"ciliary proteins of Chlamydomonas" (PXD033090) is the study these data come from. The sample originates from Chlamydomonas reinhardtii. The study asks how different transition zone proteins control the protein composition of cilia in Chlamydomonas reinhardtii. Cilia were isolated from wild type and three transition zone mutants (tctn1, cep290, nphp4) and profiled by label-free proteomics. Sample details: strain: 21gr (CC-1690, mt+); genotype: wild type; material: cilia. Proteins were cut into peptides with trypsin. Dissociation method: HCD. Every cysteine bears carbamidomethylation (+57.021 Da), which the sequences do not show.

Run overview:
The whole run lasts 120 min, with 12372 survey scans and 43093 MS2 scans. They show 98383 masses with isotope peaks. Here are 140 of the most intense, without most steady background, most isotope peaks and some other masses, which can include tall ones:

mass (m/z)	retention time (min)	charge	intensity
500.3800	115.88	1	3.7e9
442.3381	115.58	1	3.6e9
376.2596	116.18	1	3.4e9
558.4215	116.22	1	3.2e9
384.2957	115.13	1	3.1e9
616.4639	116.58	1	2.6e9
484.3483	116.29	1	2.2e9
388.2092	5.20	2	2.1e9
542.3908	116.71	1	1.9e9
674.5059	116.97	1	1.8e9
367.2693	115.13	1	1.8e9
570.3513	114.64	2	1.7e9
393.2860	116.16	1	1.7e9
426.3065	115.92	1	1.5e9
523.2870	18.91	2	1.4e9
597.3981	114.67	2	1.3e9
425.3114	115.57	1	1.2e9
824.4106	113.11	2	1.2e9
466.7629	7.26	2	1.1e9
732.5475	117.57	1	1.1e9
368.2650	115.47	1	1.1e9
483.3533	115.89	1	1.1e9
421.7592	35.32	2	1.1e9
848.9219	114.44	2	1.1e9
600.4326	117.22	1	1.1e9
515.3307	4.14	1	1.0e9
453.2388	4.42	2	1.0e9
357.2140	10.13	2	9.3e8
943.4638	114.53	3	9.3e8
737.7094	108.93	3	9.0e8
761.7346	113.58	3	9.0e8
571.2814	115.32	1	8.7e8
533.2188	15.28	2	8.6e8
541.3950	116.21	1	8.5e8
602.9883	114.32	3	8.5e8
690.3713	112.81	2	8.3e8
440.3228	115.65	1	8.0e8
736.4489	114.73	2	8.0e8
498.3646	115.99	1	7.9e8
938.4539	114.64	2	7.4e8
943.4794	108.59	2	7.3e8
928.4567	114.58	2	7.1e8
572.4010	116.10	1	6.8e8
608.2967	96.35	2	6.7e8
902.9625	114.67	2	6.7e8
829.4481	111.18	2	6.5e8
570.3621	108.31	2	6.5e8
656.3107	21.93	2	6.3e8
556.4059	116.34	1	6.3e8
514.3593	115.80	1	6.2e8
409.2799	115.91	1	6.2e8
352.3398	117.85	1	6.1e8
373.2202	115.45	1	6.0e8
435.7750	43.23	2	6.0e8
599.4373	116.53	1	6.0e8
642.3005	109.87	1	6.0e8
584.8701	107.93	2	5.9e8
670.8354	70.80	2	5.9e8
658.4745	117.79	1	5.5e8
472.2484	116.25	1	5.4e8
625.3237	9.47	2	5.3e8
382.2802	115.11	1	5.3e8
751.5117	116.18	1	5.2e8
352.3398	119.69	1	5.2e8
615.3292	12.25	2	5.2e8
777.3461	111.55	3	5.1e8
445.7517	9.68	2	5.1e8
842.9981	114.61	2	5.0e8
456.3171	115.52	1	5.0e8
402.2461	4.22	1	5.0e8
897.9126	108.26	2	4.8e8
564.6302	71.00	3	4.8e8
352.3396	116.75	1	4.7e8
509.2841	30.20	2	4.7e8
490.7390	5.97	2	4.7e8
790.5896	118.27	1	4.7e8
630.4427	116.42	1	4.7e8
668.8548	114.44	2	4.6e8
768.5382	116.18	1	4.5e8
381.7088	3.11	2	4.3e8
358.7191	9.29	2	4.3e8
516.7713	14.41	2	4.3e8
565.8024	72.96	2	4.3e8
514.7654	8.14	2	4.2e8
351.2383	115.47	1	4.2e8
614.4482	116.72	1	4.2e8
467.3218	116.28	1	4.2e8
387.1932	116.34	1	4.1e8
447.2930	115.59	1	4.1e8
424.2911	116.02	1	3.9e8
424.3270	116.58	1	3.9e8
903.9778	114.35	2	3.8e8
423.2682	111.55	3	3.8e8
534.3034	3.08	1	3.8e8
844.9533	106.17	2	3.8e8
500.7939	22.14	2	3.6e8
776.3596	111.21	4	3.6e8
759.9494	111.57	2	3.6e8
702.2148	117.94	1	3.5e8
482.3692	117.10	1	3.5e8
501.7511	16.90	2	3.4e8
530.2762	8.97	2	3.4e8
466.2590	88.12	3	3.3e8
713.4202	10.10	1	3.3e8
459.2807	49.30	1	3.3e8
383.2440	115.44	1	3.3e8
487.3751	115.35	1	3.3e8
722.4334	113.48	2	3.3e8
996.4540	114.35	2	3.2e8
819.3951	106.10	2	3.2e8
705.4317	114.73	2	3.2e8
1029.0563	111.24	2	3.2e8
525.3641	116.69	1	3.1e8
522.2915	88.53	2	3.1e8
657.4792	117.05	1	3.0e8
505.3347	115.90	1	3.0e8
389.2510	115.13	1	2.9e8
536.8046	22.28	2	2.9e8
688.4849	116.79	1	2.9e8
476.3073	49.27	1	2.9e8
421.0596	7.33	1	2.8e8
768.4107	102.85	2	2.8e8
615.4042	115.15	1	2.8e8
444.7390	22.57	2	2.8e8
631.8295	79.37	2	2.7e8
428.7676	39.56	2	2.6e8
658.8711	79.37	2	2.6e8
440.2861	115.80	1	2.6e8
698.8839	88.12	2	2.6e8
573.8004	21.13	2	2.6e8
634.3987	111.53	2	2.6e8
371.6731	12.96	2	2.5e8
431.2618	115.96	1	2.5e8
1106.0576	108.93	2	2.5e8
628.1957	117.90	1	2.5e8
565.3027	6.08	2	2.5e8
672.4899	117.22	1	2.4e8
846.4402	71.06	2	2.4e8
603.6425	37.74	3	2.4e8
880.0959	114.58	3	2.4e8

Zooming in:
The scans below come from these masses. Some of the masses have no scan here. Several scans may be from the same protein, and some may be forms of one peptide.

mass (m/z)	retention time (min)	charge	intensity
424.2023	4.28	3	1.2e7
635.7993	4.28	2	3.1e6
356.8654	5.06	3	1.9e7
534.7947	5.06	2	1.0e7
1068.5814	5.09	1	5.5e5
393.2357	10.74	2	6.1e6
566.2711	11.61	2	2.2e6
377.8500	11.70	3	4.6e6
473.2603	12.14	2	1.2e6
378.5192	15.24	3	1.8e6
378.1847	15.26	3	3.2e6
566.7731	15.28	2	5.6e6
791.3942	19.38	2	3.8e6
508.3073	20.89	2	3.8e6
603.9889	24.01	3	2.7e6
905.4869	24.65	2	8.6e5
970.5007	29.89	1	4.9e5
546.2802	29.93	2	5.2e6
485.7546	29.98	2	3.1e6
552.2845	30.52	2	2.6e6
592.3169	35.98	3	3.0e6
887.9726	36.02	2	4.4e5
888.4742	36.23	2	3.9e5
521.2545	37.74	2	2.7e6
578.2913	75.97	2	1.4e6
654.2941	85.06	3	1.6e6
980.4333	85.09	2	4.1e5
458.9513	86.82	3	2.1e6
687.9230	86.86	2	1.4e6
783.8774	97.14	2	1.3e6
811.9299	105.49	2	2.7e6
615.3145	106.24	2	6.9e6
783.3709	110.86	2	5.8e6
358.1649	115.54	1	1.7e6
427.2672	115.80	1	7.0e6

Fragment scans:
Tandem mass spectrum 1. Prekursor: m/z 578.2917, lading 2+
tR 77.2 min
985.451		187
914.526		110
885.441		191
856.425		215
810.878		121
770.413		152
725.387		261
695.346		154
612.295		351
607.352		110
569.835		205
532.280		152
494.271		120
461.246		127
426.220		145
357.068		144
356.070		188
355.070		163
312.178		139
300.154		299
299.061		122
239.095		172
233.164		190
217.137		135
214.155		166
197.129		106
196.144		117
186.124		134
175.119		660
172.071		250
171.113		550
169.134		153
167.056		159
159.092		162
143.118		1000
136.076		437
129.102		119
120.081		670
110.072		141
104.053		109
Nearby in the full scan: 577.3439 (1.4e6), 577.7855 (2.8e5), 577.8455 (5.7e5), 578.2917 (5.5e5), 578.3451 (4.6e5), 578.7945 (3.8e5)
Identified fragments:
* 175.119 = y1
* 312.178 = y2
* 426.220 = y3
* 612.295 = y4
* 725.387 = y5
* 856.425 = y6
* 171.113 = b2
* 300.154 = b3
* 143.118 = a2
* 104.053 = imm M
* 110.072 = imm H
* 159.092 = imm W
Leading candidate: GIEMLWNHR
Match confidence: almost certain, 99%
Next best: none close
From: Dynein regulatory complex subunit 7 (CHLRE_14g612700v5, A0A2K3CXC4)

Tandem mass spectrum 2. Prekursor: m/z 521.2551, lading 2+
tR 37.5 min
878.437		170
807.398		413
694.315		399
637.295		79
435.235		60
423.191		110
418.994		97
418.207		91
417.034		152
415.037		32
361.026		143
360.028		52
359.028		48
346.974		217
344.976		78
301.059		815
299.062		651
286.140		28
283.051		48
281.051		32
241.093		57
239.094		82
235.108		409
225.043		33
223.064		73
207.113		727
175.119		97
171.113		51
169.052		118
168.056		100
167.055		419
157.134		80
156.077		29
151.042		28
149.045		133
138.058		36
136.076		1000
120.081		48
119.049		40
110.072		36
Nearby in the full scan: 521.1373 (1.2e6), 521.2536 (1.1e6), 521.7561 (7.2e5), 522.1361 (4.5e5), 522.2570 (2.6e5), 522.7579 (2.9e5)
Identified fragments:
* 175.119 = y1
* 435.235 = y3
* 637.295 = y5
* 694.315 = y6
* 807.398 = y7
* 878.437 = y8
* 235.108 = b2
* 418.207 = y3-NH3
* 207.113 = a2
* 171.113 = internal-LG
* 286.140 = internal-LGD
* 136.076 = imm Y
Leading candidate: YALGDSPYR
Match confidence: almost certain, 99%
Next best: none close
From: Dynein regulatory complex subunit 7 (CHLRE_14g612700v5, A0A2K3CXC4)

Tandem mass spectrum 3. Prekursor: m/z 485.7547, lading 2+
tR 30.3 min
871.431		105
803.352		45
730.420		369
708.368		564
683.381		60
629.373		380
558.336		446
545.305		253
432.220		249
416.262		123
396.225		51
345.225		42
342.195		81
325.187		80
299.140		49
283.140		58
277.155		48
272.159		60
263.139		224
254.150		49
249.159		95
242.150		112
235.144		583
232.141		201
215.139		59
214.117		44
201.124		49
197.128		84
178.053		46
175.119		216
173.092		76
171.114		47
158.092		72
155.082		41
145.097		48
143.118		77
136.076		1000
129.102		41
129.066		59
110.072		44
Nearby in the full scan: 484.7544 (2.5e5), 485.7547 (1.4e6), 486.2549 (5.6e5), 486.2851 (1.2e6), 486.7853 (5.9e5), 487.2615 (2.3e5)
Identified fragments:
* 175.119 = y1
* 232.141 = y2
* 432.220 = y4
* 545.305 = y5
* 708.368 = y6
* 871.431 = y7
* 263.139 = b2
* 158.092 = y1-NH3
* 235.144 = a2
* 249.159 = internal-YL-CO
* 277.155 = internal-YL
* 136.076 = imm Y
Leading candidate: VYYLAEGR
Match confidence: almost certain, 99%
Next best: none close
From: Dynein regulatory complex subunit 7 (CHLRE_14g612700v5, A0A2K3CXC4)
Probably mixed in: AGLTAAAAVAR [z=2] - b2 129.066, b3 242.150, y3 345.225, y4 416.262, y6 558.336, y7 629.373, y8 730.420

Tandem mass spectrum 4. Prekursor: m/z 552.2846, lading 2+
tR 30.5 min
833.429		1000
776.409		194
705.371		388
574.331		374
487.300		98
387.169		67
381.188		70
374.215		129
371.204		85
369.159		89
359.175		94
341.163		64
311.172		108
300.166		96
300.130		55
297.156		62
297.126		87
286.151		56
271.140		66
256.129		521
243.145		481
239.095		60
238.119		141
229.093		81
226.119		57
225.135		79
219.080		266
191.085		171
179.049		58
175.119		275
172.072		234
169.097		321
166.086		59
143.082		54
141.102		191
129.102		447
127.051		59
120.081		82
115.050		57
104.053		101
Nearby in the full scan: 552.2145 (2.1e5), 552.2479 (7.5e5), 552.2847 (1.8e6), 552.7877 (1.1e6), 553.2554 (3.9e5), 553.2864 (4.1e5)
Identified fragments:
* 175.119 = y1
* 374.215 = y3
* 487.300 = y4
* 574.331 = y5
* 705.371 = y6
* 776.409 = y7
* 833.429 = y8
* 115.050 = b2
* 172.072 = b3
* 271.140 = b4
* 286.151 = y2-NH3
* 381.188 = b6-H2O
* 243.145 = a4
* 191.085 = internal-MS-CO
* 219.080 = internal-MS
* 359.175 = internal-VGAM
* 104.053 = imm M
Leading candidate: GGGVGAMSIAQR
Match confidence: almost certain, 99%
Next best: none close
From: Dynein regulatory complex subunit 7 (CHLRE_14g612700v5, A0A2K3CXC4)

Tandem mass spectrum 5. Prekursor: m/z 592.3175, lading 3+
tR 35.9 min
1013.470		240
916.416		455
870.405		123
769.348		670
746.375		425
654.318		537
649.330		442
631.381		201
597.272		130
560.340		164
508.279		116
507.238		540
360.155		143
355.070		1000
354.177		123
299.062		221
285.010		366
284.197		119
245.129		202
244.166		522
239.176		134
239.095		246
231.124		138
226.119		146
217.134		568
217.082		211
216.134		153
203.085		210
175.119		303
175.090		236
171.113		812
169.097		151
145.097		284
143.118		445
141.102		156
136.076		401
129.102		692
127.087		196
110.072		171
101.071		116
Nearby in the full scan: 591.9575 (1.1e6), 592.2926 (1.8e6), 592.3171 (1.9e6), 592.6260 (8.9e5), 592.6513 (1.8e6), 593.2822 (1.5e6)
Identified fragments:
* 244.166 = y2
* 560.340 = y5
* 631.381 = y6
* 746.375 = y14^2+
* 171.113 = b2
* 284.197 = b3
* 129.102 = y1-H2O
* 143.118 = a2
* 226.119 = internal-PAG
* 354.177 = internal-PAGQ
* 101.071 = imm Q
* 136.076 = imm Y
Leading candidate: VALPAGQQDTYATSKPK
Match confidence: highly likely, 90%
Next best: none close
From: Dynein regulatory complex subunit 7 (CHLRE_14g612700v5, A0A2K3CXC4)

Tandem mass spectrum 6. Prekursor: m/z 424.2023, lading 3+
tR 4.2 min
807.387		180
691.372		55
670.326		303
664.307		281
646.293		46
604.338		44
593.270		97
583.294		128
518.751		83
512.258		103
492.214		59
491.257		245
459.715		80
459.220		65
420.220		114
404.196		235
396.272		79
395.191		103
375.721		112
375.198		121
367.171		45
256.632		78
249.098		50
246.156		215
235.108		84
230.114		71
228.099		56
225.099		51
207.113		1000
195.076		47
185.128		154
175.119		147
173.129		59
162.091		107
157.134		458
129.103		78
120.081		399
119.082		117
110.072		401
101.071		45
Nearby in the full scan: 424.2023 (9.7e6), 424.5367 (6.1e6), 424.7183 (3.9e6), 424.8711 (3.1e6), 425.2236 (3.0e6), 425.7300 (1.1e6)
Identified fragments:
* 175.119 = y1
* 246.156 = y2
* 375.198 = y3
* 512.258 = y4
* 256.632 = y4^2+
* 583.294 = y5
* 670.326 = y6
* 807.387 = y7
* 404.196 = y7^2+
* 518.751 = y9^2+
* 235.108 = b2
* 395.191 = y7-H2O^2+
* 459.220 = y8-H2O^2+
* 459.715 = y8-NH3^2+
* 207.113 = a2
* 225.099 = internal-HS
* 230.114 = internal-TQ
* 367.171 = internal-TQH
* 101.071 = imm Q
* 110.072 = imm H
* 120.081 = imm F
Leading candidate: SFTQHSAHEAR
Match confidence: almost certain, 99%
Next best: none close
From: Dynein regulatory complex subunit 7 (CHLRE_14g612700v5, A0A2K3CXC4)

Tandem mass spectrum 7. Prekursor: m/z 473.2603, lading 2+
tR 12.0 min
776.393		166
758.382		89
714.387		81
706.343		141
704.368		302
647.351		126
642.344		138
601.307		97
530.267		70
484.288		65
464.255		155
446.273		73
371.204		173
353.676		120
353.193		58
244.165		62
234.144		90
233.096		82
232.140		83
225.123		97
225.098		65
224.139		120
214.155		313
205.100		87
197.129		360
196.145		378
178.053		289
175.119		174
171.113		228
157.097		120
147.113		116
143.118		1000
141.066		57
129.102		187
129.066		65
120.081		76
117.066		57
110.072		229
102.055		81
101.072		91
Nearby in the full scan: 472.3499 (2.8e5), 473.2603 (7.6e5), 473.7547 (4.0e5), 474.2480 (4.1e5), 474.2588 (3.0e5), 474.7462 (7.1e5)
Identified fragments:
* 175.119 = y1
* 232.140 = y2
* 446.273 = y4
* 647.351 = y6
* 704.368 = y7
* 224.139 = b2-H2O
* 225.123 = b2-NH3
* 101.072 = a1
* 214.155 = a2
* 464.255 = parent-H2O^2+
Leading candidate: QLGSNTLGR
Match confidence: almost certain, 99%
Next best: none close
From: Dynein regulatory complex subunit 7 (CHLRE_14g612700v5, A0A2K3CXC4)

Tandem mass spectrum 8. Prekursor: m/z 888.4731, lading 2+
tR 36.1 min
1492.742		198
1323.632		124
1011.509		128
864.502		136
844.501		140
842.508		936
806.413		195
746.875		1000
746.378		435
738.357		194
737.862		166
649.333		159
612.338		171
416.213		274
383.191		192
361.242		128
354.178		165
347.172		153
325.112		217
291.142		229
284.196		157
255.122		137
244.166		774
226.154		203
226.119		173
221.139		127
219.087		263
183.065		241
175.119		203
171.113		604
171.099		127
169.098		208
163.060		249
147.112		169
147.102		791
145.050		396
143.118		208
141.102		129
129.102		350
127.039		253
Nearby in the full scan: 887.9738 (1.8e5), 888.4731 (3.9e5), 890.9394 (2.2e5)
Identified fragments:
* 147.112 = y1
* 244.166 = y2
* 1323.632 = y12
* 746.378 = y14^2+
* 171.113 = b2
* 284.196 = b3
* 129.102 = y1-H2O
* 226.154 = y2-H2O
* 737.862 = y14-NH3^2+
* 806.413 = b16-NH3^2+
* 143.118 = a2
* 226.119 = internal-PAG
* 354.178 = internal-PAGQ
* 738.357 = y14-NH3^2+ iso1
* 746.875 = y14^2+ iso1
Leading candidate: VALPAGQQDTYATSKPK as its M+1 isotope
Match confidence: highly likely, 85%
Next best: none close
From: Dynein regulatory complex subunit 7 (CHLRE_14g612700v5, A0A2K3CXC4)

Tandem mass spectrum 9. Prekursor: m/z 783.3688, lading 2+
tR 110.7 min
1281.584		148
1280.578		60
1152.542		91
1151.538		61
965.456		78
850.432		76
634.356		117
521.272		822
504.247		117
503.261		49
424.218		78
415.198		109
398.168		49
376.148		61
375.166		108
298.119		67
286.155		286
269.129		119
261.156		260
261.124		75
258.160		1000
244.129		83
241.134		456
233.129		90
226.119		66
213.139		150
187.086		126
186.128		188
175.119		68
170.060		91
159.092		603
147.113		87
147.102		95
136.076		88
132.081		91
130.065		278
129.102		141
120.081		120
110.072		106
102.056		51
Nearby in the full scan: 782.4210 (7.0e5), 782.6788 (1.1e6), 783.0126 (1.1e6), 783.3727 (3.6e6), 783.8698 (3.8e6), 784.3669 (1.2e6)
Identified fragments:
* 147.113 = y1
* 261.156 = y2
* 424.218 = y3
* 521.272 = y4
* 634.356 = y5
* 850.432 = y7
* 965.456 = y8
* 1151.538 = y9
* 1280.578 = y10
* 286.155 = b2
* 415.198 = b3
* 129.102 = y1-H2O
* 244.129 = y2-NH3
* 503.261 = y4-H2O
* 504.247 = y4-NH3
* 258.160 = a2
* 233.129 = internal-PY-CO
* 261.124 = internal-PY
* 375.166 = internal-PYN
* 102.056 = imm E
* 136.076 = imm Y
* 159.092 = imm W
Leading candidate: WVEWDSELPYNK
Match confidence: almost certain, 99%
Next best: none close
From: Dynein regulatory complex subunit 7 (CHLRE_14g612700v5, A0A2K3CXC4)

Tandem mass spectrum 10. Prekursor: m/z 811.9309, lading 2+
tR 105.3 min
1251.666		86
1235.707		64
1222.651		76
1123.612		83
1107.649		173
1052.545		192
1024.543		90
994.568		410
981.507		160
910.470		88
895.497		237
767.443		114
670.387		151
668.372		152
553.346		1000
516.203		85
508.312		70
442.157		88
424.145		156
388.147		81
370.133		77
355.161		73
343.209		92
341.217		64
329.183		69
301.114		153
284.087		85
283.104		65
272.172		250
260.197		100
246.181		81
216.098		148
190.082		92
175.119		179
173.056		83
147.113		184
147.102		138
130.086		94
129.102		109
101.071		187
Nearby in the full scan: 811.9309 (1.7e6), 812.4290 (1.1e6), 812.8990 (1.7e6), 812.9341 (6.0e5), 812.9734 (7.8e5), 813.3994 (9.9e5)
Identified fragments:
* 175.119 = y1
* 272.172 = y2
* 343.209 = y3
* 553.346 = y5
* 668.372 = y6
* 767.443 = y7
* 895.497 = y8
* 994.568 = y9
* 1107.649 = y10
* 1235.707 = y11
* 173.056 = b2
* 301.114 = b3
* 388.147 = b4
* 516.203 = b5
* 283.104 = b3-H2O
* 284.087 = b3-NH3
* 370.133 = b4-H2O
* 216.098 = internal-QS
* 329.183 = internal-SQI
* 341.217 = internal-QIV
* 101.071 = imm Q
Leading candidate: DGQSQIVQVDPLAPR
Match confidence: almost certain, 99%
Next best: none close
From: Dynein regulatory complex subunit 7 (CHLRE_14g612700v5, A0A2K3CXC4)

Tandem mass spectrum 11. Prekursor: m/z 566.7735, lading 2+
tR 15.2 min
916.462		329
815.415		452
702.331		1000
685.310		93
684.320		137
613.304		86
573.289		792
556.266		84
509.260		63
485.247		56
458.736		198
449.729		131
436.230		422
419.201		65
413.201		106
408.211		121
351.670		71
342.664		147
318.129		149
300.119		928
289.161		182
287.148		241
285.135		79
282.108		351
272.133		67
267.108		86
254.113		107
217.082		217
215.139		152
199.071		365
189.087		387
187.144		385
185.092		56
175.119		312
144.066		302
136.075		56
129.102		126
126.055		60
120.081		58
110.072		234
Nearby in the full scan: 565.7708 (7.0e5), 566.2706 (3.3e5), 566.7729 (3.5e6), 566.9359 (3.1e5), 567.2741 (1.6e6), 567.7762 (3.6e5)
Identified fragments:
* 175.119 = y1
* 289.161 = y2
* 436.230 = y3
* 573.289 = y4
* 287.148 = y4^2+
* 702.331 = y5
* 351.670 = y5^2+
* 815.415 = y6
* 408.211 = y6^2+
* 916.462 = y7
* 458.736 = y7^2+
* 509.260 = y8^2+
* 217.082 = b2
* 318.129 = b3
* 272.133 = y2-NH3
* 419.201 = y3-NH3
* 556.266 = y4-NH3
* 684.320 = y5-H2O
* 685.310 = y5-NH3
* 342.664 = y5-H2O^2+
* 449.729 = y7-H2O^2+
* 199.071 = b2-H2O
* 300.119 = b3-H2O
* 413.201 = b4-H2O
* 189.087 = a2
* 187.144 = internal-TI-CO
* 215.139 = internal-TI
* 267.108 = internal-EH
* 285.135 = internal-HF
* 110.072 = imm H
* 120.081 = imm F
Leading candidate: DTTIEHFNR
Match confidence: almost certain, 99%
Next best: none close
From: Dynein regulatory complex subunit 7 (CHLRE_14g612700v5, A0A2K3CXC4)

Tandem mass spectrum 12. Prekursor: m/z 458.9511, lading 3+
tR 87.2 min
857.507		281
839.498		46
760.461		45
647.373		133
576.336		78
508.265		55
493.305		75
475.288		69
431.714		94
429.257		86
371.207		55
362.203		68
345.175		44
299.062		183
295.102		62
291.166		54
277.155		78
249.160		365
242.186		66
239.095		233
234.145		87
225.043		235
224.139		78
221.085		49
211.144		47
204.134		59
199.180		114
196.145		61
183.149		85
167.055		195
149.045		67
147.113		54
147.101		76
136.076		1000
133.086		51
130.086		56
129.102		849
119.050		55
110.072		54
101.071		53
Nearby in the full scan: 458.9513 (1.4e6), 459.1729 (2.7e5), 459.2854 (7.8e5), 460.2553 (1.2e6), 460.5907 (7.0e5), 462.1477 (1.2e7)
Identified fragments:
* 147.113 = y1
* 234.145 = y2
* 362.203 = y3
* 475.288 = y4
* 576.336 = y5
* 647.373 = y6
* 760.461 = y7
* 857.507 = y8
* 429.257 = y8^2+
* 493.305 = y9^2+
* 277.155 = b2
* 129.102 = y1-H2O
* 130.086 = y1-NH3
* 345.175 = y3-NH3
* 839.498 = y8-H2O
* 249.160 = a2
* 183.149 = internal-PL-CO
* 211.144 = internal-PL
* 242.186 = internal-IK
* 101.071 = imm Q
* 136.076 = imm Y
Leading candidate: YLIKPLATLQSK
Match confidence: almost certain, 99%
Next best: none close
From: Dynein regulatory complex subunit 7 (CHLRE_14g612700v5, A0A2K3CXC4)

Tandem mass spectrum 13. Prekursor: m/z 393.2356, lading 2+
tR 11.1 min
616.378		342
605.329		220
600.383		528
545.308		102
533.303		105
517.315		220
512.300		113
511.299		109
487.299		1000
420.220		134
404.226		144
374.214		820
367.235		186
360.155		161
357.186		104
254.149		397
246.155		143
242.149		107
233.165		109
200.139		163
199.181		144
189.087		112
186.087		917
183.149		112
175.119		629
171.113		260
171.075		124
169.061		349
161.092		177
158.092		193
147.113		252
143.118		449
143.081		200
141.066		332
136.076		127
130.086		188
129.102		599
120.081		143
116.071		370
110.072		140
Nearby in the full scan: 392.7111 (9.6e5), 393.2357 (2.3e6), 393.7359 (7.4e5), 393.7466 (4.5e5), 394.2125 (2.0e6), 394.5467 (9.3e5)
Identified fragments:
* 175.119 = y1
* 246.155 = y2
* 374.214 = y3
* 487.299 = y4
* 600.383 = y5
* 186.087 = b2
* 357.186 = y3-NH3
* 169.061 = b2-NH3
* 158.092 = a2
* 242.149 = internal-IQ
Leading candidate: ANIIQAR
Match confidence: almost certain, 98%
Next best: none close
From: Dynein regulatory complex subunit 7 (CHLRE_14g612700v5, A0A2K3CXC4)

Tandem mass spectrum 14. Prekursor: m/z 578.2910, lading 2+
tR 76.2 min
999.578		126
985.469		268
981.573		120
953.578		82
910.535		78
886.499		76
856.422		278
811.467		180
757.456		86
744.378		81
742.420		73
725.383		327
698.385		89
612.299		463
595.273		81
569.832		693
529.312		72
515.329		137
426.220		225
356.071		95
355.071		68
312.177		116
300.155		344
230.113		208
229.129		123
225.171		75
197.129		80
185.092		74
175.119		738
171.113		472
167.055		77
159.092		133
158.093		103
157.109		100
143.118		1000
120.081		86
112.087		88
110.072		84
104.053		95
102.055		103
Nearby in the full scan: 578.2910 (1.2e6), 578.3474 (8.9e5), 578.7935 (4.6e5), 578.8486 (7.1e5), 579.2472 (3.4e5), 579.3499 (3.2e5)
Same precursor as scan 1. Shared peaks include that scan's b2, b3, y1, y2, y3, y4, y5 and y6.
Identified fragments:
* 175.119 = y1
* 312.177 = y2
* 426.220 = y3
* 612.299 = y4
* 725.383 = y5
* 856.422 = y6
* 985.469 = y7
* 171.113 = b2
* 300.155 = b3
* 157.109 = y1-H2O
* 158.093 = y1-NH3
* 595.273 = y4-NH3
* 143.118 = a2
* 102.055 = imm E
* 104.053 = imm M
* 110.072 = imm H
* 112.087 = imm R-NH3
* 159.092 = imm W
Leading candidate: GIEMLWNHR
Match confidence: almost certain, 99%
Next best: none close
From: Dynein regulatory complex subunit 7 (CHLRE_14g612700v5, A0A2K3CXC4)
Probably mixed in: RLELEGLVAR [z=2] - y5 515.329, b6 698.385, y7 757.456, b7 811.467, y8 886.499, b8 910.535, b9 981.573, y9 999.578

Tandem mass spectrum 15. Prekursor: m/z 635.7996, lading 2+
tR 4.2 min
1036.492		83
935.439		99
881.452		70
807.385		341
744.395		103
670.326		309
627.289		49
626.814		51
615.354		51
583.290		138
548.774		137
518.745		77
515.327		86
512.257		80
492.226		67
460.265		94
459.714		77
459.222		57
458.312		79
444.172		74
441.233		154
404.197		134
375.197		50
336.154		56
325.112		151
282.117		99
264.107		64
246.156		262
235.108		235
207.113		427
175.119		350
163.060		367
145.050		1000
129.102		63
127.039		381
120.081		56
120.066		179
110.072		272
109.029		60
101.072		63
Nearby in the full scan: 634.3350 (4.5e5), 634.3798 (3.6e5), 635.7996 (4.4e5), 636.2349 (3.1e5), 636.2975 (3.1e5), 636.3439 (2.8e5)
Same neutral mass as scan 6, in a different charge state and at about the same time. The peaks in common include scan 6's y2, y3, y4, y5, y6, y7, y7^2+ and y9^2+.
Identified fragments:
* 175.119 = y1
* 246.156 = y2
* 375.197 = y3
* 512.257 = y4
* 583.290 = y5
* 670.326 = y6
* 807.385 = y7
* 404.197 = y7^2+
* 935.439 = y8
* 1036.492 = y9
* 518.745 = y9^2+
* 235.108 = b2
* 336.154 = b3
* 459.222 = y8-H2O^2+
* 459.714 = y8-NH3^2+
* 207.113 = a2
* 627.289 = parent-NH3^2+
* 101.072 = imm Q
* 110.072 = imm H
* 120.081 = imm F
Leading candidate: SFTQHSAHEAR
Match confidence: almost certain, 99%
Next best: none close
From: Dynein regulatory complex subunit 7 (CHLRE_14g612700v5, A0A2K3CXC4)

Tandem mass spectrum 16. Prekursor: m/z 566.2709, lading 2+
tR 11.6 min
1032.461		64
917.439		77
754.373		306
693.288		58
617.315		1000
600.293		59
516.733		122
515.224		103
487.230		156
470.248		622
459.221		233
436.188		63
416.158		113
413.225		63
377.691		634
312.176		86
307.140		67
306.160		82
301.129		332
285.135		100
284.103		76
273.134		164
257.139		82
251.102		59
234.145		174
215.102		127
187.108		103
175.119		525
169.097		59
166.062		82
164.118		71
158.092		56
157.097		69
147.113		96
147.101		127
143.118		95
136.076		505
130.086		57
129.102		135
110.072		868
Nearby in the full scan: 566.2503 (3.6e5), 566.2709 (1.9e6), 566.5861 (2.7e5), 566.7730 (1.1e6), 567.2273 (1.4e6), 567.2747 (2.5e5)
Identified fragments:
* 175.119 = y1
* 312.176 = y2
* 413.225 = y3
* 470.248 = y4
* 617.315 = y5
* 754.373 = y6
* 377.691 = y6^2+
* 917.439 = y7
* 459.221 = y7^2+
* 1032.461 = y8
* 516.733 = y8^2+
* 215.102 = b2
* 515.224 = b4
* 158.092 = y1-NH3
* 600.293 = y5-NH3
* 187.108 = a2
* 487.230 = a4
* 257.139 = internal-HF-CO
* 273.134 = internal-YH-CO
* 285.135 = internal-HF
* 301.129 = internal-YH
* 416.158 = internal-DYH
* 110.072 = imm H
* 136.076 = imm Y
Leading candidate: VDYHFGTHR
Match confidence: almost certain, 99%
Next best: none close
From: Dynein regulatory complex subunit 7 (CHLRE_14g612700v5, A0A2K3CXC4)

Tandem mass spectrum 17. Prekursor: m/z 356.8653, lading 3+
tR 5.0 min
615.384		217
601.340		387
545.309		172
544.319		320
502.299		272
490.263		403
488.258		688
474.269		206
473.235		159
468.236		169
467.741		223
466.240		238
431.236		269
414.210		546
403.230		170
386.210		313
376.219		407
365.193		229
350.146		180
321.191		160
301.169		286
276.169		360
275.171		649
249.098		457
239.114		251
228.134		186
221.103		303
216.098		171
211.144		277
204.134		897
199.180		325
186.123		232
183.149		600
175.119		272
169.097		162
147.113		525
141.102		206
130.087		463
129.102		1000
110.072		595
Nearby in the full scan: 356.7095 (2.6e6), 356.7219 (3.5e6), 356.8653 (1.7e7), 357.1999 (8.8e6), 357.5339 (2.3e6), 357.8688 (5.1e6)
Identified fragments:
* 147.113 = y1
* 204.134 = y2
* 275.171 = y3
* 376.219 = y4
* 490.263 = y5
* 228.134 = b2
* 365.193 = b3
* 466.240 = b4
* 129.102 = y1-H2O
* 130.087 = y1-NH3
* 186.123 = y2-H2O
* 473.235 = y5-NH3
* 110.072 = imm H
Leading candidate: VQHTINTAGK
Match confidence: almost certain, 99%
Next best: none close
From: Dynein regulatory complex subunit 7 (CHLRE_14g612700v5, A0A2K3CXC4)

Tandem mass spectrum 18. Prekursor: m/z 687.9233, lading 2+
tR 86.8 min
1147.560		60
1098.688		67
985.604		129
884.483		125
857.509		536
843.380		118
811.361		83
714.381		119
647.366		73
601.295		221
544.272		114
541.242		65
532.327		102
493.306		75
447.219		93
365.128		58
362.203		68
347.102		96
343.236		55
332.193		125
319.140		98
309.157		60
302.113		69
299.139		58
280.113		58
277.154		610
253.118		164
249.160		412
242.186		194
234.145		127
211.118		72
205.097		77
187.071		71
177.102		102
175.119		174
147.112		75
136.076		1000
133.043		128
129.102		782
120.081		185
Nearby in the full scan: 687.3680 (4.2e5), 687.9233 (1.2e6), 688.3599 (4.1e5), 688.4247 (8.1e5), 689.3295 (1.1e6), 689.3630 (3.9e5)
The same neutral mass as scan 12, in a different charge state and at about the same time. The peaks in common include that scan's b2, y1, y2, y3, y6, y8 and y9^2+.
Identified fragments:
* 147.112 = y1
* 234.145 = y2
* 362.203 = y3
* 647.366 = y6
* 857.509 = y8
* 985.604 = y9
* 493.306 = y9^2+
* 1098.688 = y10
* 277.154 = b2
* 129.102 = y1-H2O
* 249.160 = a2
* 242.186 = internal-IK
* 136.076 = imm Y
Leading candidate: YLIKPLATLQSK
Match confidence: almost certain, 99%
Next best: none close
From: Dynein regulatory complex subunit 7 (CHLRE_14g612700v5, A0A2K3CXC4)

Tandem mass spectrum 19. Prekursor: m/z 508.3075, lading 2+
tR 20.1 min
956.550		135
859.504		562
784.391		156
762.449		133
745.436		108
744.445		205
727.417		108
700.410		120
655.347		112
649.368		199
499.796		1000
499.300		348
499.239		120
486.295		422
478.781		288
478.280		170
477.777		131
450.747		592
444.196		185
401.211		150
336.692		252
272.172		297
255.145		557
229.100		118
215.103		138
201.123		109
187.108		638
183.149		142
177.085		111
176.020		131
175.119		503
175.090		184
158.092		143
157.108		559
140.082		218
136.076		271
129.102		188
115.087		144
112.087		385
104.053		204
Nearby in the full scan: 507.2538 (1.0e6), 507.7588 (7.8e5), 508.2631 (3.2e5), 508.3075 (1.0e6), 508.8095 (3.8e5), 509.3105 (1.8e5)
Identified fragments:
* 175.119 = y1
* 272.172 = y2
* 649.368 = y5
* 762.449 = y6
* 859.504 = y7
* 744.445 = b6
* 157.108 = y1-H2O
* 158.092 = y1-NH3
* 255.145 = y2-NH3
* 727.417 = b6-NH3
* 499.300 = parent-H2O^2+
* 499.796 = parent-NH3^2+
* 112.087 = imm R-NH3
* 136.076 = imm Y
Leading candidate: RPLYLTPR
Match confidence: almost certain, 99%
Next best: none close
From: Dynein regulatory complex subunit 7 (CHLRE_14g612700v5, A0A2K3CXC4)

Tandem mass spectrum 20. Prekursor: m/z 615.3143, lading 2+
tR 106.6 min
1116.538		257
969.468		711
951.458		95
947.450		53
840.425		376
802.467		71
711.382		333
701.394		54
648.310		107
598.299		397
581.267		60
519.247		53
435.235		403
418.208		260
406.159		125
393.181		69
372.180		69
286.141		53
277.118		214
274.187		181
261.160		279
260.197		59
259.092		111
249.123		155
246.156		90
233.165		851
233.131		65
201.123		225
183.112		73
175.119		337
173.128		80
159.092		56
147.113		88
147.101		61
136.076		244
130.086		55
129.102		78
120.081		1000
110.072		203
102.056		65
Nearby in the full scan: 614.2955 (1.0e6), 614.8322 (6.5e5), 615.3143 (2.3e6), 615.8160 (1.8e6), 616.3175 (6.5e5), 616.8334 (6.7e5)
Identified fragments:
* 175.119 = y1
* 435.235 = y3
* 598.299 = y4
* 711.382 = y5
* 840.425 = y6
* 969.468 = y7
* 1116.538 = y8
* 261.160 = b2
* 519.247 = b4
* 418.208 = y3-NH3
* 581.267 = y4-NH3
* 951.458 = y7-H2O
* 233.165 = a2
* 249.123 = internal-FE-CO
* 259.092 = internal-EE
* 277.118 = internal-FE
* 406.159 = internal-FEE
* 102.056 = imm E
* 120.081 = imm F
* 136.076 = imm Y
Leading candidate: IFEELYPYR
Match confidence: almost certain, 99%
Next best: none close
From: Dynein regulatory complex subunit 7 (CHLRE_14g612700v5, A0A2K3CXC4)

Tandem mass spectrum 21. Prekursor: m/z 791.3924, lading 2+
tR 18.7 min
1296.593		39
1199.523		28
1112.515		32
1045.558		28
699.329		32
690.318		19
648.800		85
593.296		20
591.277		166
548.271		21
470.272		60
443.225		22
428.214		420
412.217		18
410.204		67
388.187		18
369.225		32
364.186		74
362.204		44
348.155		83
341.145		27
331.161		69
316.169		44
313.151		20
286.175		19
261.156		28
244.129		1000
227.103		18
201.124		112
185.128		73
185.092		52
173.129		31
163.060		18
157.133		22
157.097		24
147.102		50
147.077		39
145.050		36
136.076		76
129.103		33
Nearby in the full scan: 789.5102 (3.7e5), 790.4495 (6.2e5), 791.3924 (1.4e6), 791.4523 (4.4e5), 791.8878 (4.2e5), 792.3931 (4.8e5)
Identified fragments:
* 369.225 = y3
* 470.272 = y4
* 1296.593 = y16
* 648.800 = y16^2+
* 185.128 = b2
* 286.175 = b3
* 690.318 = y17-H2O^2+
* 157.133 = a2
Leading candidate: LATPSGGGGGGAGGDTPPR
Match confidence: highly likely, 90%
Next best: none close
From: Dynein regulatory complex subunit 7 (CHLRE_14g612700v5, A0A2K3CXC4)

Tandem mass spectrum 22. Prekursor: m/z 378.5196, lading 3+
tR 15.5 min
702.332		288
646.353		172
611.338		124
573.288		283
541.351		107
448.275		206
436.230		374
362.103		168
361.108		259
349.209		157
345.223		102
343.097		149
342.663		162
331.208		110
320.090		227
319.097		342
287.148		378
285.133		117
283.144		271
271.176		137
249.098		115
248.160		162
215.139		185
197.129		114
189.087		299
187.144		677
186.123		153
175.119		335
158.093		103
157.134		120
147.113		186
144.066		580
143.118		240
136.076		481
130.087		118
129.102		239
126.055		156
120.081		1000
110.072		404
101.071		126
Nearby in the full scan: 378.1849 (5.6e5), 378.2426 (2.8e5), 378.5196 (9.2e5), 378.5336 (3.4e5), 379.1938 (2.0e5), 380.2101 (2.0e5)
Identified fragments:
* 175.119 = y1
* 436.230 = y3
* 573.288 = y4
* 287.148 = y4^2+
* 702.332 = y5
* 158.093 = y1-NH3
* 342.663 = y5-H2O^2+
* 189.087 = a2
* 110.072 = imm H
* 120.081 = imm F
Leading candidate: DTTIEHFNR as its M+1 isotope
Match confidence: almost certain, 98%
Next best: none close
From: Dynein regulatory complex subunit 7 (CHLRE_14g612700v5, A0A2K3CXC4)

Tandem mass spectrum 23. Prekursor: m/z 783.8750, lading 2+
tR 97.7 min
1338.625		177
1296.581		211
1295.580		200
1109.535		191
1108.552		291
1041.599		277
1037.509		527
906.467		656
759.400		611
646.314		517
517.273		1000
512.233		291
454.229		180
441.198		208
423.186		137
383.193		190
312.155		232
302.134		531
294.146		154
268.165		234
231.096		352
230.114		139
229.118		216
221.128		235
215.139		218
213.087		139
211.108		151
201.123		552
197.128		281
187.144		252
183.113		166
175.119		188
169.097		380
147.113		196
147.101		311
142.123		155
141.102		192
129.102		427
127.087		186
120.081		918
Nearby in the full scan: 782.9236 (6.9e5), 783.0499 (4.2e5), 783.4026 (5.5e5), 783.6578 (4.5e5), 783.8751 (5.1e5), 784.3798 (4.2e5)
Identified fragments:
* 175.119 = y1
* 517.273 = y5
* 646.314 = y6
* 759.400 = y7
* 906.467 = y8
* 1037.509 = y9
* 1108.552 = y10
* 1338.625 = y12
* 229.118 = b2
* 211.108 = b2-H2O
* 312.155 = b3-H2O
* 441.198 = b4-H2O
* 512.233 = b5-H2O
* 201.123 = a2
* 213.087 = internal-TE-H2O
* 231.096 = internal-TE
* 302.134 = internal-TEA
* 120.081 = imm F
Leading candidate: EVTEAMFIEPSTGR
Match confidence: almost certain, 99%
Next best: none close
From: Dynein regulatory complex subunit 7 (CHLRE_14g612700v5, A0A2K3CXC4)

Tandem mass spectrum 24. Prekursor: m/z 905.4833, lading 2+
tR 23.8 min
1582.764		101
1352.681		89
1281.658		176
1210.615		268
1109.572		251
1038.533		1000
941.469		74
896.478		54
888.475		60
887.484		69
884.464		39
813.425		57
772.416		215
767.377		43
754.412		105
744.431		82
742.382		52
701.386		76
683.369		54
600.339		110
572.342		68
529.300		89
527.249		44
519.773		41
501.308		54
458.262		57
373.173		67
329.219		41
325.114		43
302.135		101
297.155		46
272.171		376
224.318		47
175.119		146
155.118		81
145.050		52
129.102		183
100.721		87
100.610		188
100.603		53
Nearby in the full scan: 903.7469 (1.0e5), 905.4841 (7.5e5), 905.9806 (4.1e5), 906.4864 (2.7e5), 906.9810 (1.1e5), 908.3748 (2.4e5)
Identified fragments:
* 175.119 = y1
* 272.171 = y2
* 742.382 = y8
* 813.425 = y9
* 884.464 = y10
* 941.469 = y11
* 1038.533 = y12
* 519.773 = y12^2+
* 1109.572 = y13
* 1210.615 = y14
* 1281.658 = y15
* 1352.681 = y16
* 1582.764 = y18
* 329.219 = b3
* 458.262 = b4
* 529.300 = b5
* 600.339 = b6
* 701.386 = b7
* 772.416 = b8
* 683.369 = b7-H2O
* 754.412 = b8-H2O
* 501.308 = a5
* 572.342 = a6
* 744.431 = a8
* 896.478 = parent-H2O^2+
* 297.155 = internal-APGA
* 302.135 = internal-TEA
* 373.173 = internal-TEAA
Leading candidate: KVTEAATAPGAAGAAAAEPR
Match confidence: highly likely, 90%
Next best: none close
From: Dynein regulatory complex subunit 7 (CHLRE_14g612700v5, A0A2K3CXC4)

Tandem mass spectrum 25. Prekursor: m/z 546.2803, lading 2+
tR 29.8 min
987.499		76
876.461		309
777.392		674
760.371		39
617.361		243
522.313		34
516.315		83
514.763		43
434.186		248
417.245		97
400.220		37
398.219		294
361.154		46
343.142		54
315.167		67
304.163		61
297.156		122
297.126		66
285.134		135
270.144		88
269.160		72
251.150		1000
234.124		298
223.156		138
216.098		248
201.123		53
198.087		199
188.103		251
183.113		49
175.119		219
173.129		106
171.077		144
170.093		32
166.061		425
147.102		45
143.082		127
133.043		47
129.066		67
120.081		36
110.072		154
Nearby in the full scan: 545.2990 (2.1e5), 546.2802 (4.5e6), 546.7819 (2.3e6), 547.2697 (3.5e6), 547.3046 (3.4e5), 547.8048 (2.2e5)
Identified fragments:
* 175.119 = y1
* 304.163 = y2
* 417.245 = y3
* 516.315 = y4
* 617.361 = y5
* 777.392 = y6
* 876.461 = y7
* 216.098 = b2
* 315.167 = b3
* 400.220 = y3-NH3
* 760.371 = y6-NH3
* 198.087 = b2-H2O
* 297.156 = b3-H2O
* 188.103 = a2
* 173.129 = internal-TV-CO
* 183.113 = internal-TV-H2O
* 201.123 = internal-TV
* 343.142 = internal-TVC-H2O
* 361.154 = internal-TVC
* 133.043 = imm C(cam)
Leading candidate: NTVCTVLER
Match confidence: almost certain, 99%
Next best: none close
From: Dynein regulatory complex subunit 7 (CHLRE_14g612700v5, A0A2K3CXC4)

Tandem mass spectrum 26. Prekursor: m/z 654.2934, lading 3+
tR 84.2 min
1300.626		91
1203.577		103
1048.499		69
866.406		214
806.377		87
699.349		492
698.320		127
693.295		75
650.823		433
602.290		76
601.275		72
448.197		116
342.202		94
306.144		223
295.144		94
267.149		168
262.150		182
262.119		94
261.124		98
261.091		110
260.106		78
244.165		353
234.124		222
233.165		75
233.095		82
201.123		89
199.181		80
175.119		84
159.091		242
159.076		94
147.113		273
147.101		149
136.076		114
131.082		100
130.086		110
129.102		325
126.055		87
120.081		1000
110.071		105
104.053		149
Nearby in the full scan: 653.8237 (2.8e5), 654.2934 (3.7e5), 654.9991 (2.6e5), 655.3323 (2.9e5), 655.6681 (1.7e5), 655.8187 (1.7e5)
Identified fragments:
* 175.119 = y1
* 262.150 = y2
* 601.275 = y5
* 698.320 = y6
* 866.406 = y8
* 262.119 = b2
* 448.197 = b3
* 234.124 = a2
* 104.053 = imm M
* 110.071 = imm H
* 120.081 = imm F
* 159.091 = imm W
Leading candidate: NFWVCMQQPAPHSDSR as its M+1 isotope
Match confidence: highly likely, 90%
Next best: none close
From: Dynein regulatory complex subunit 7 (CHLRE_14g612700v5, A0A2K3CXC4)

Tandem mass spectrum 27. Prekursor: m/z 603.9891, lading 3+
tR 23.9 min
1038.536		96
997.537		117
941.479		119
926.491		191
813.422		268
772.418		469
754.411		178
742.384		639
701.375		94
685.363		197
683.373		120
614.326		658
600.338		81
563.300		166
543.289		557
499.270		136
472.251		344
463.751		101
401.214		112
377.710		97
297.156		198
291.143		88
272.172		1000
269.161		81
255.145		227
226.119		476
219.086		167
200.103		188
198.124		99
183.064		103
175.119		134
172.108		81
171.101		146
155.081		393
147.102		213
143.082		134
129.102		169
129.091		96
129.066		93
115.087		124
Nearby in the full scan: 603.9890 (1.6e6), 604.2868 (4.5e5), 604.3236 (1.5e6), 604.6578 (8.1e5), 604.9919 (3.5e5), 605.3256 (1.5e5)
The same neutral mass as scan 24, at another charge and at about the same time. Shared peaks include that scan's b6, b8, y1, y2, y8, y9, y11 and y12.
Identified fragments:
* 175.119 = y1
* 272.172 = y2
* 401.214 = y3
* 472.251 = y4
* 543.289 = y5
* 614.326 = y6
* 685.363 = y7
* 742.384 = y8
* 813.422 = y9
* 941.479 = y11
* 1038.536 = y12
* 600.338 = b6
* 772.418 = b8
* 926.491 = b10
* 463.751 = b10^2+
* 997.537 = b11
* 499.270 = b11^2+
* 563.300 = b13^2+
* 255.145 = y2-NH3
* 683.373 = b7-H2O
* 754.411 = b8-H2O
* 377.710 = b8-H2O^2+
* 115.087 = internal-AA-CO
* 129.066 = internal-GA
* 143.082 = internal-AA
* 155.081 = internal-PG
* 200.103 = internal-GAA
* 226.119 = internal-APG
* 297.156 = internal-APGA
Leading candidate: KVTEAATAPGAAGAAAAEPR
Match confidence: almost certain, 99%
Next best: none close
From: Dynein regulatory complex subunit 7 (CHLRE_14g612700v5, A0A2K3CXC4)

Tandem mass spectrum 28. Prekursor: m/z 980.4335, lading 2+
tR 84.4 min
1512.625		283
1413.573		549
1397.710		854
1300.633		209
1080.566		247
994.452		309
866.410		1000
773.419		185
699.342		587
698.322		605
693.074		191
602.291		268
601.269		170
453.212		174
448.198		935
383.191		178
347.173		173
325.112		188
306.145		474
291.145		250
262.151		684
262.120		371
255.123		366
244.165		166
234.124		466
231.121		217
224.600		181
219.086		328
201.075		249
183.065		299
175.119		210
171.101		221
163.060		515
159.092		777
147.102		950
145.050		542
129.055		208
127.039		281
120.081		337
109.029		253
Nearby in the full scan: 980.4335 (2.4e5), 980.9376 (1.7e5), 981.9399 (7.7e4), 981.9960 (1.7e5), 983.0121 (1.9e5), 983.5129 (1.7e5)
Identified fragments:
* 175.119 = y1
* 262.151 = y2
* 601.269 = y5
* 698.322 = y6
* 866.410 = y8
* 262.120 = b2
* 448.198 = b3
* 234.124 = a2
* 120.081 = imm F
* 159.092 = imm W
Leading candidate: NFWVCMQQPAPHSDSR
Match confidence: almost certain, 99%
Next best: none close
From: Dynein regulatory complex subunit 7 (CHLRE_14g612700v5, A0A2K3CXC4)

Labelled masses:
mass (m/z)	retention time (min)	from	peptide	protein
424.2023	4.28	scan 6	SFTQHSAHEAR	Dynein regulatory complex subunit 7 (A0A2K3CXC4)
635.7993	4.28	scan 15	SFTQHSAHEAR	Dynein regulatory complex subunit 7 (A0A2K3CXC4)
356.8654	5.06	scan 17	VQHTINTAGK	Dynein regulatory complex subunit 7 (A0A2K3CXC4)
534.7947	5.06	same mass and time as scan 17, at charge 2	VQHTINTAGK	Dynein regulatory complex subunit 7 (A0A2K3CXC4)
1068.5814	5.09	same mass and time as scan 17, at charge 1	VQHTINTAGK	Dynein regulatory complex subunit 7 (A0A2K3CXC4)
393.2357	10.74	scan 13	ANIIQAR	Dynein regulatory complex subunit 7 (A0A2K3CXC4)
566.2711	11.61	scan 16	VDYHFGTHR	Dynein regulatory complex subunit 7 (A0A2K3CXC4)
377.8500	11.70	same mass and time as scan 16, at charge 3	VDYHFGTHR	Dynein regulatory complex subunit 7 (A0A2K3CXC4)
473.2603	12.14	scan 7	QLGSNTLGR	Dynein regulatory complex subunit 7 (A0A2K3CXC4)
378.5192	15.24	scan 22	DTTIEHFNR as its M+1 isotope	Dynein regulatory complex subunit 7 (A0A2K3CXC4)
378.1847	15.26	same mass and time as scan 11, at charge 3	DTTIEHFNR	Dynein regulatory complex subunit 7 (A0A2K3CXC4)
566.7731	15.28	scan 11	DTTIEHFNR	Dynein regulatory complex subunit 7 (A0A2K3CXC4)
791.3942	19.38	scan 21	LATPSGGGGGGAGGDTPPR	Dynein regulatory complex subunit 7 (A0A2K3CXC4)
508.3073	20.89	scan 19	RPLYLTPR	Dynein regulatory complex subunit 7 (A0A2K3CXC4)
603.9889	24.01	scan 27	KVTEAATAPGAAGAAAAEPR	Dynein regulatory complex subunit 7 (A0A2K3CXC4)
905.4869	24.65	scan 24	KVTEAATAPGAAGAAAAEPR	Dynein regulatory complex subunit 7 (A0A2K3CXC4)
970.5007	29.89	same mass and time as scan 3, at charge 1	VYYLAEGR	Dynein regulatory complex subunit 7 (A0A2K3CXC4)
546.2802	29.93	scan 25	NTVCTVLER	Dynein regulatory complex subunit 7 (A0A2K3CXC4)
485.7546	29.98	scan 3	VYYLAEGR	Dynein regulatory complex subunit 7 (A0A2K3CXC4)
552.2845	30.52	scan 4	GGGVGAMSIAQR	Dynein regulatory complex subunit 7 (A0A2K3CXC4)
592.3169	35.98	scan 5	VALPAGQQDTYATSKPK	Dynein regulatory complex subunit 7 (A0A2K3CXC4)
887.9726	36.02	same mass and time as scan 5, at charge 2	VALPAGQQDTYATSKPK	Dynein regulatory complex subunit 7 (A0A2K3CXC4)
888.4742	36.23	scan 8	VALPAGQQDTYATSKPK as its M+1 isotope	Dynein regulatory complex subunit 7 (A0A2K3CXC4)
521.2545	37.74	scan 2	YALGDSPYR	Dynein regulatory complex subunit 7 (A0A2K3CXC4)
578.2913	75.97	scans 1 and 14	GIEMLWNHR	Dynein regulatory complex subunit 7 (A0A2K3CXC4)
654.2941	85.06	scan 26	NFWVCMQQPAPHSDSR as its M+1 isotope	Dynein regulatory complex subunit 7 (A0A2K3CXC4)
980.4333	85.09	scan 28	NFWVCMQQPAPHSDSR	Dynein regulatory complex subunit 7 (A0A2K3CXC4)
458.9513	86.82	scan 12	YLIKPLATLQSK	Dynein regulatory complex subunit 7 (A0A2K3CXC4)
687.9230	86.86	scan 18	YLIKPLATLQSK	Dynein regulatory complex subunit 7 (A0A2K3CXC4)
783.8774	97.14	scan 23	EVTEAMFIEPSTGR	Dynein regulatory complex subunit 7 (A0A2K3CXC4)
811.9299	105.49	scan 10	DGQSQIVQVDPLAPR	Dynein regulatory complex subunit 7 (A0A2K3CXC4)
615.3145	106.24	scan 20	IFEELYPYR	Dynein regulatory complex subunit 7 (A0A2K3CXC4)
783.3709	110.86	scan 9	WVEWDSELPYNK	Dynein regulatory complex subunit 7 (A0A2K3CXC4)
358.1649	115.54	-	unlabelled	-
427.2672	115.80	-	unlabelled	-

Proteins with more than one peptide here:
- Scans 1, 2, 3, 4, 5, 6, 7, 8, 9, 10, 11, 12, 13, 14, 15, 16, 17, 18, 19, 20, 21, 22, 23, 24, 25, 26, 27 and 28: 21 peptides of Dynein regulatory complex subunit 7 (CHLRE_14g612700v5, A0A2K3CXC4). These scans cover residues 534-562, 577-585, 629-638, 642-652, 663-679, 781-789, 819-838, 842-853, 938-951, 953-986, 1067-1078, 1085-1103, 1214-1222, 1356-1363, 1366-1374, 1385-1399 and 1513-1519 of its 1598 residues.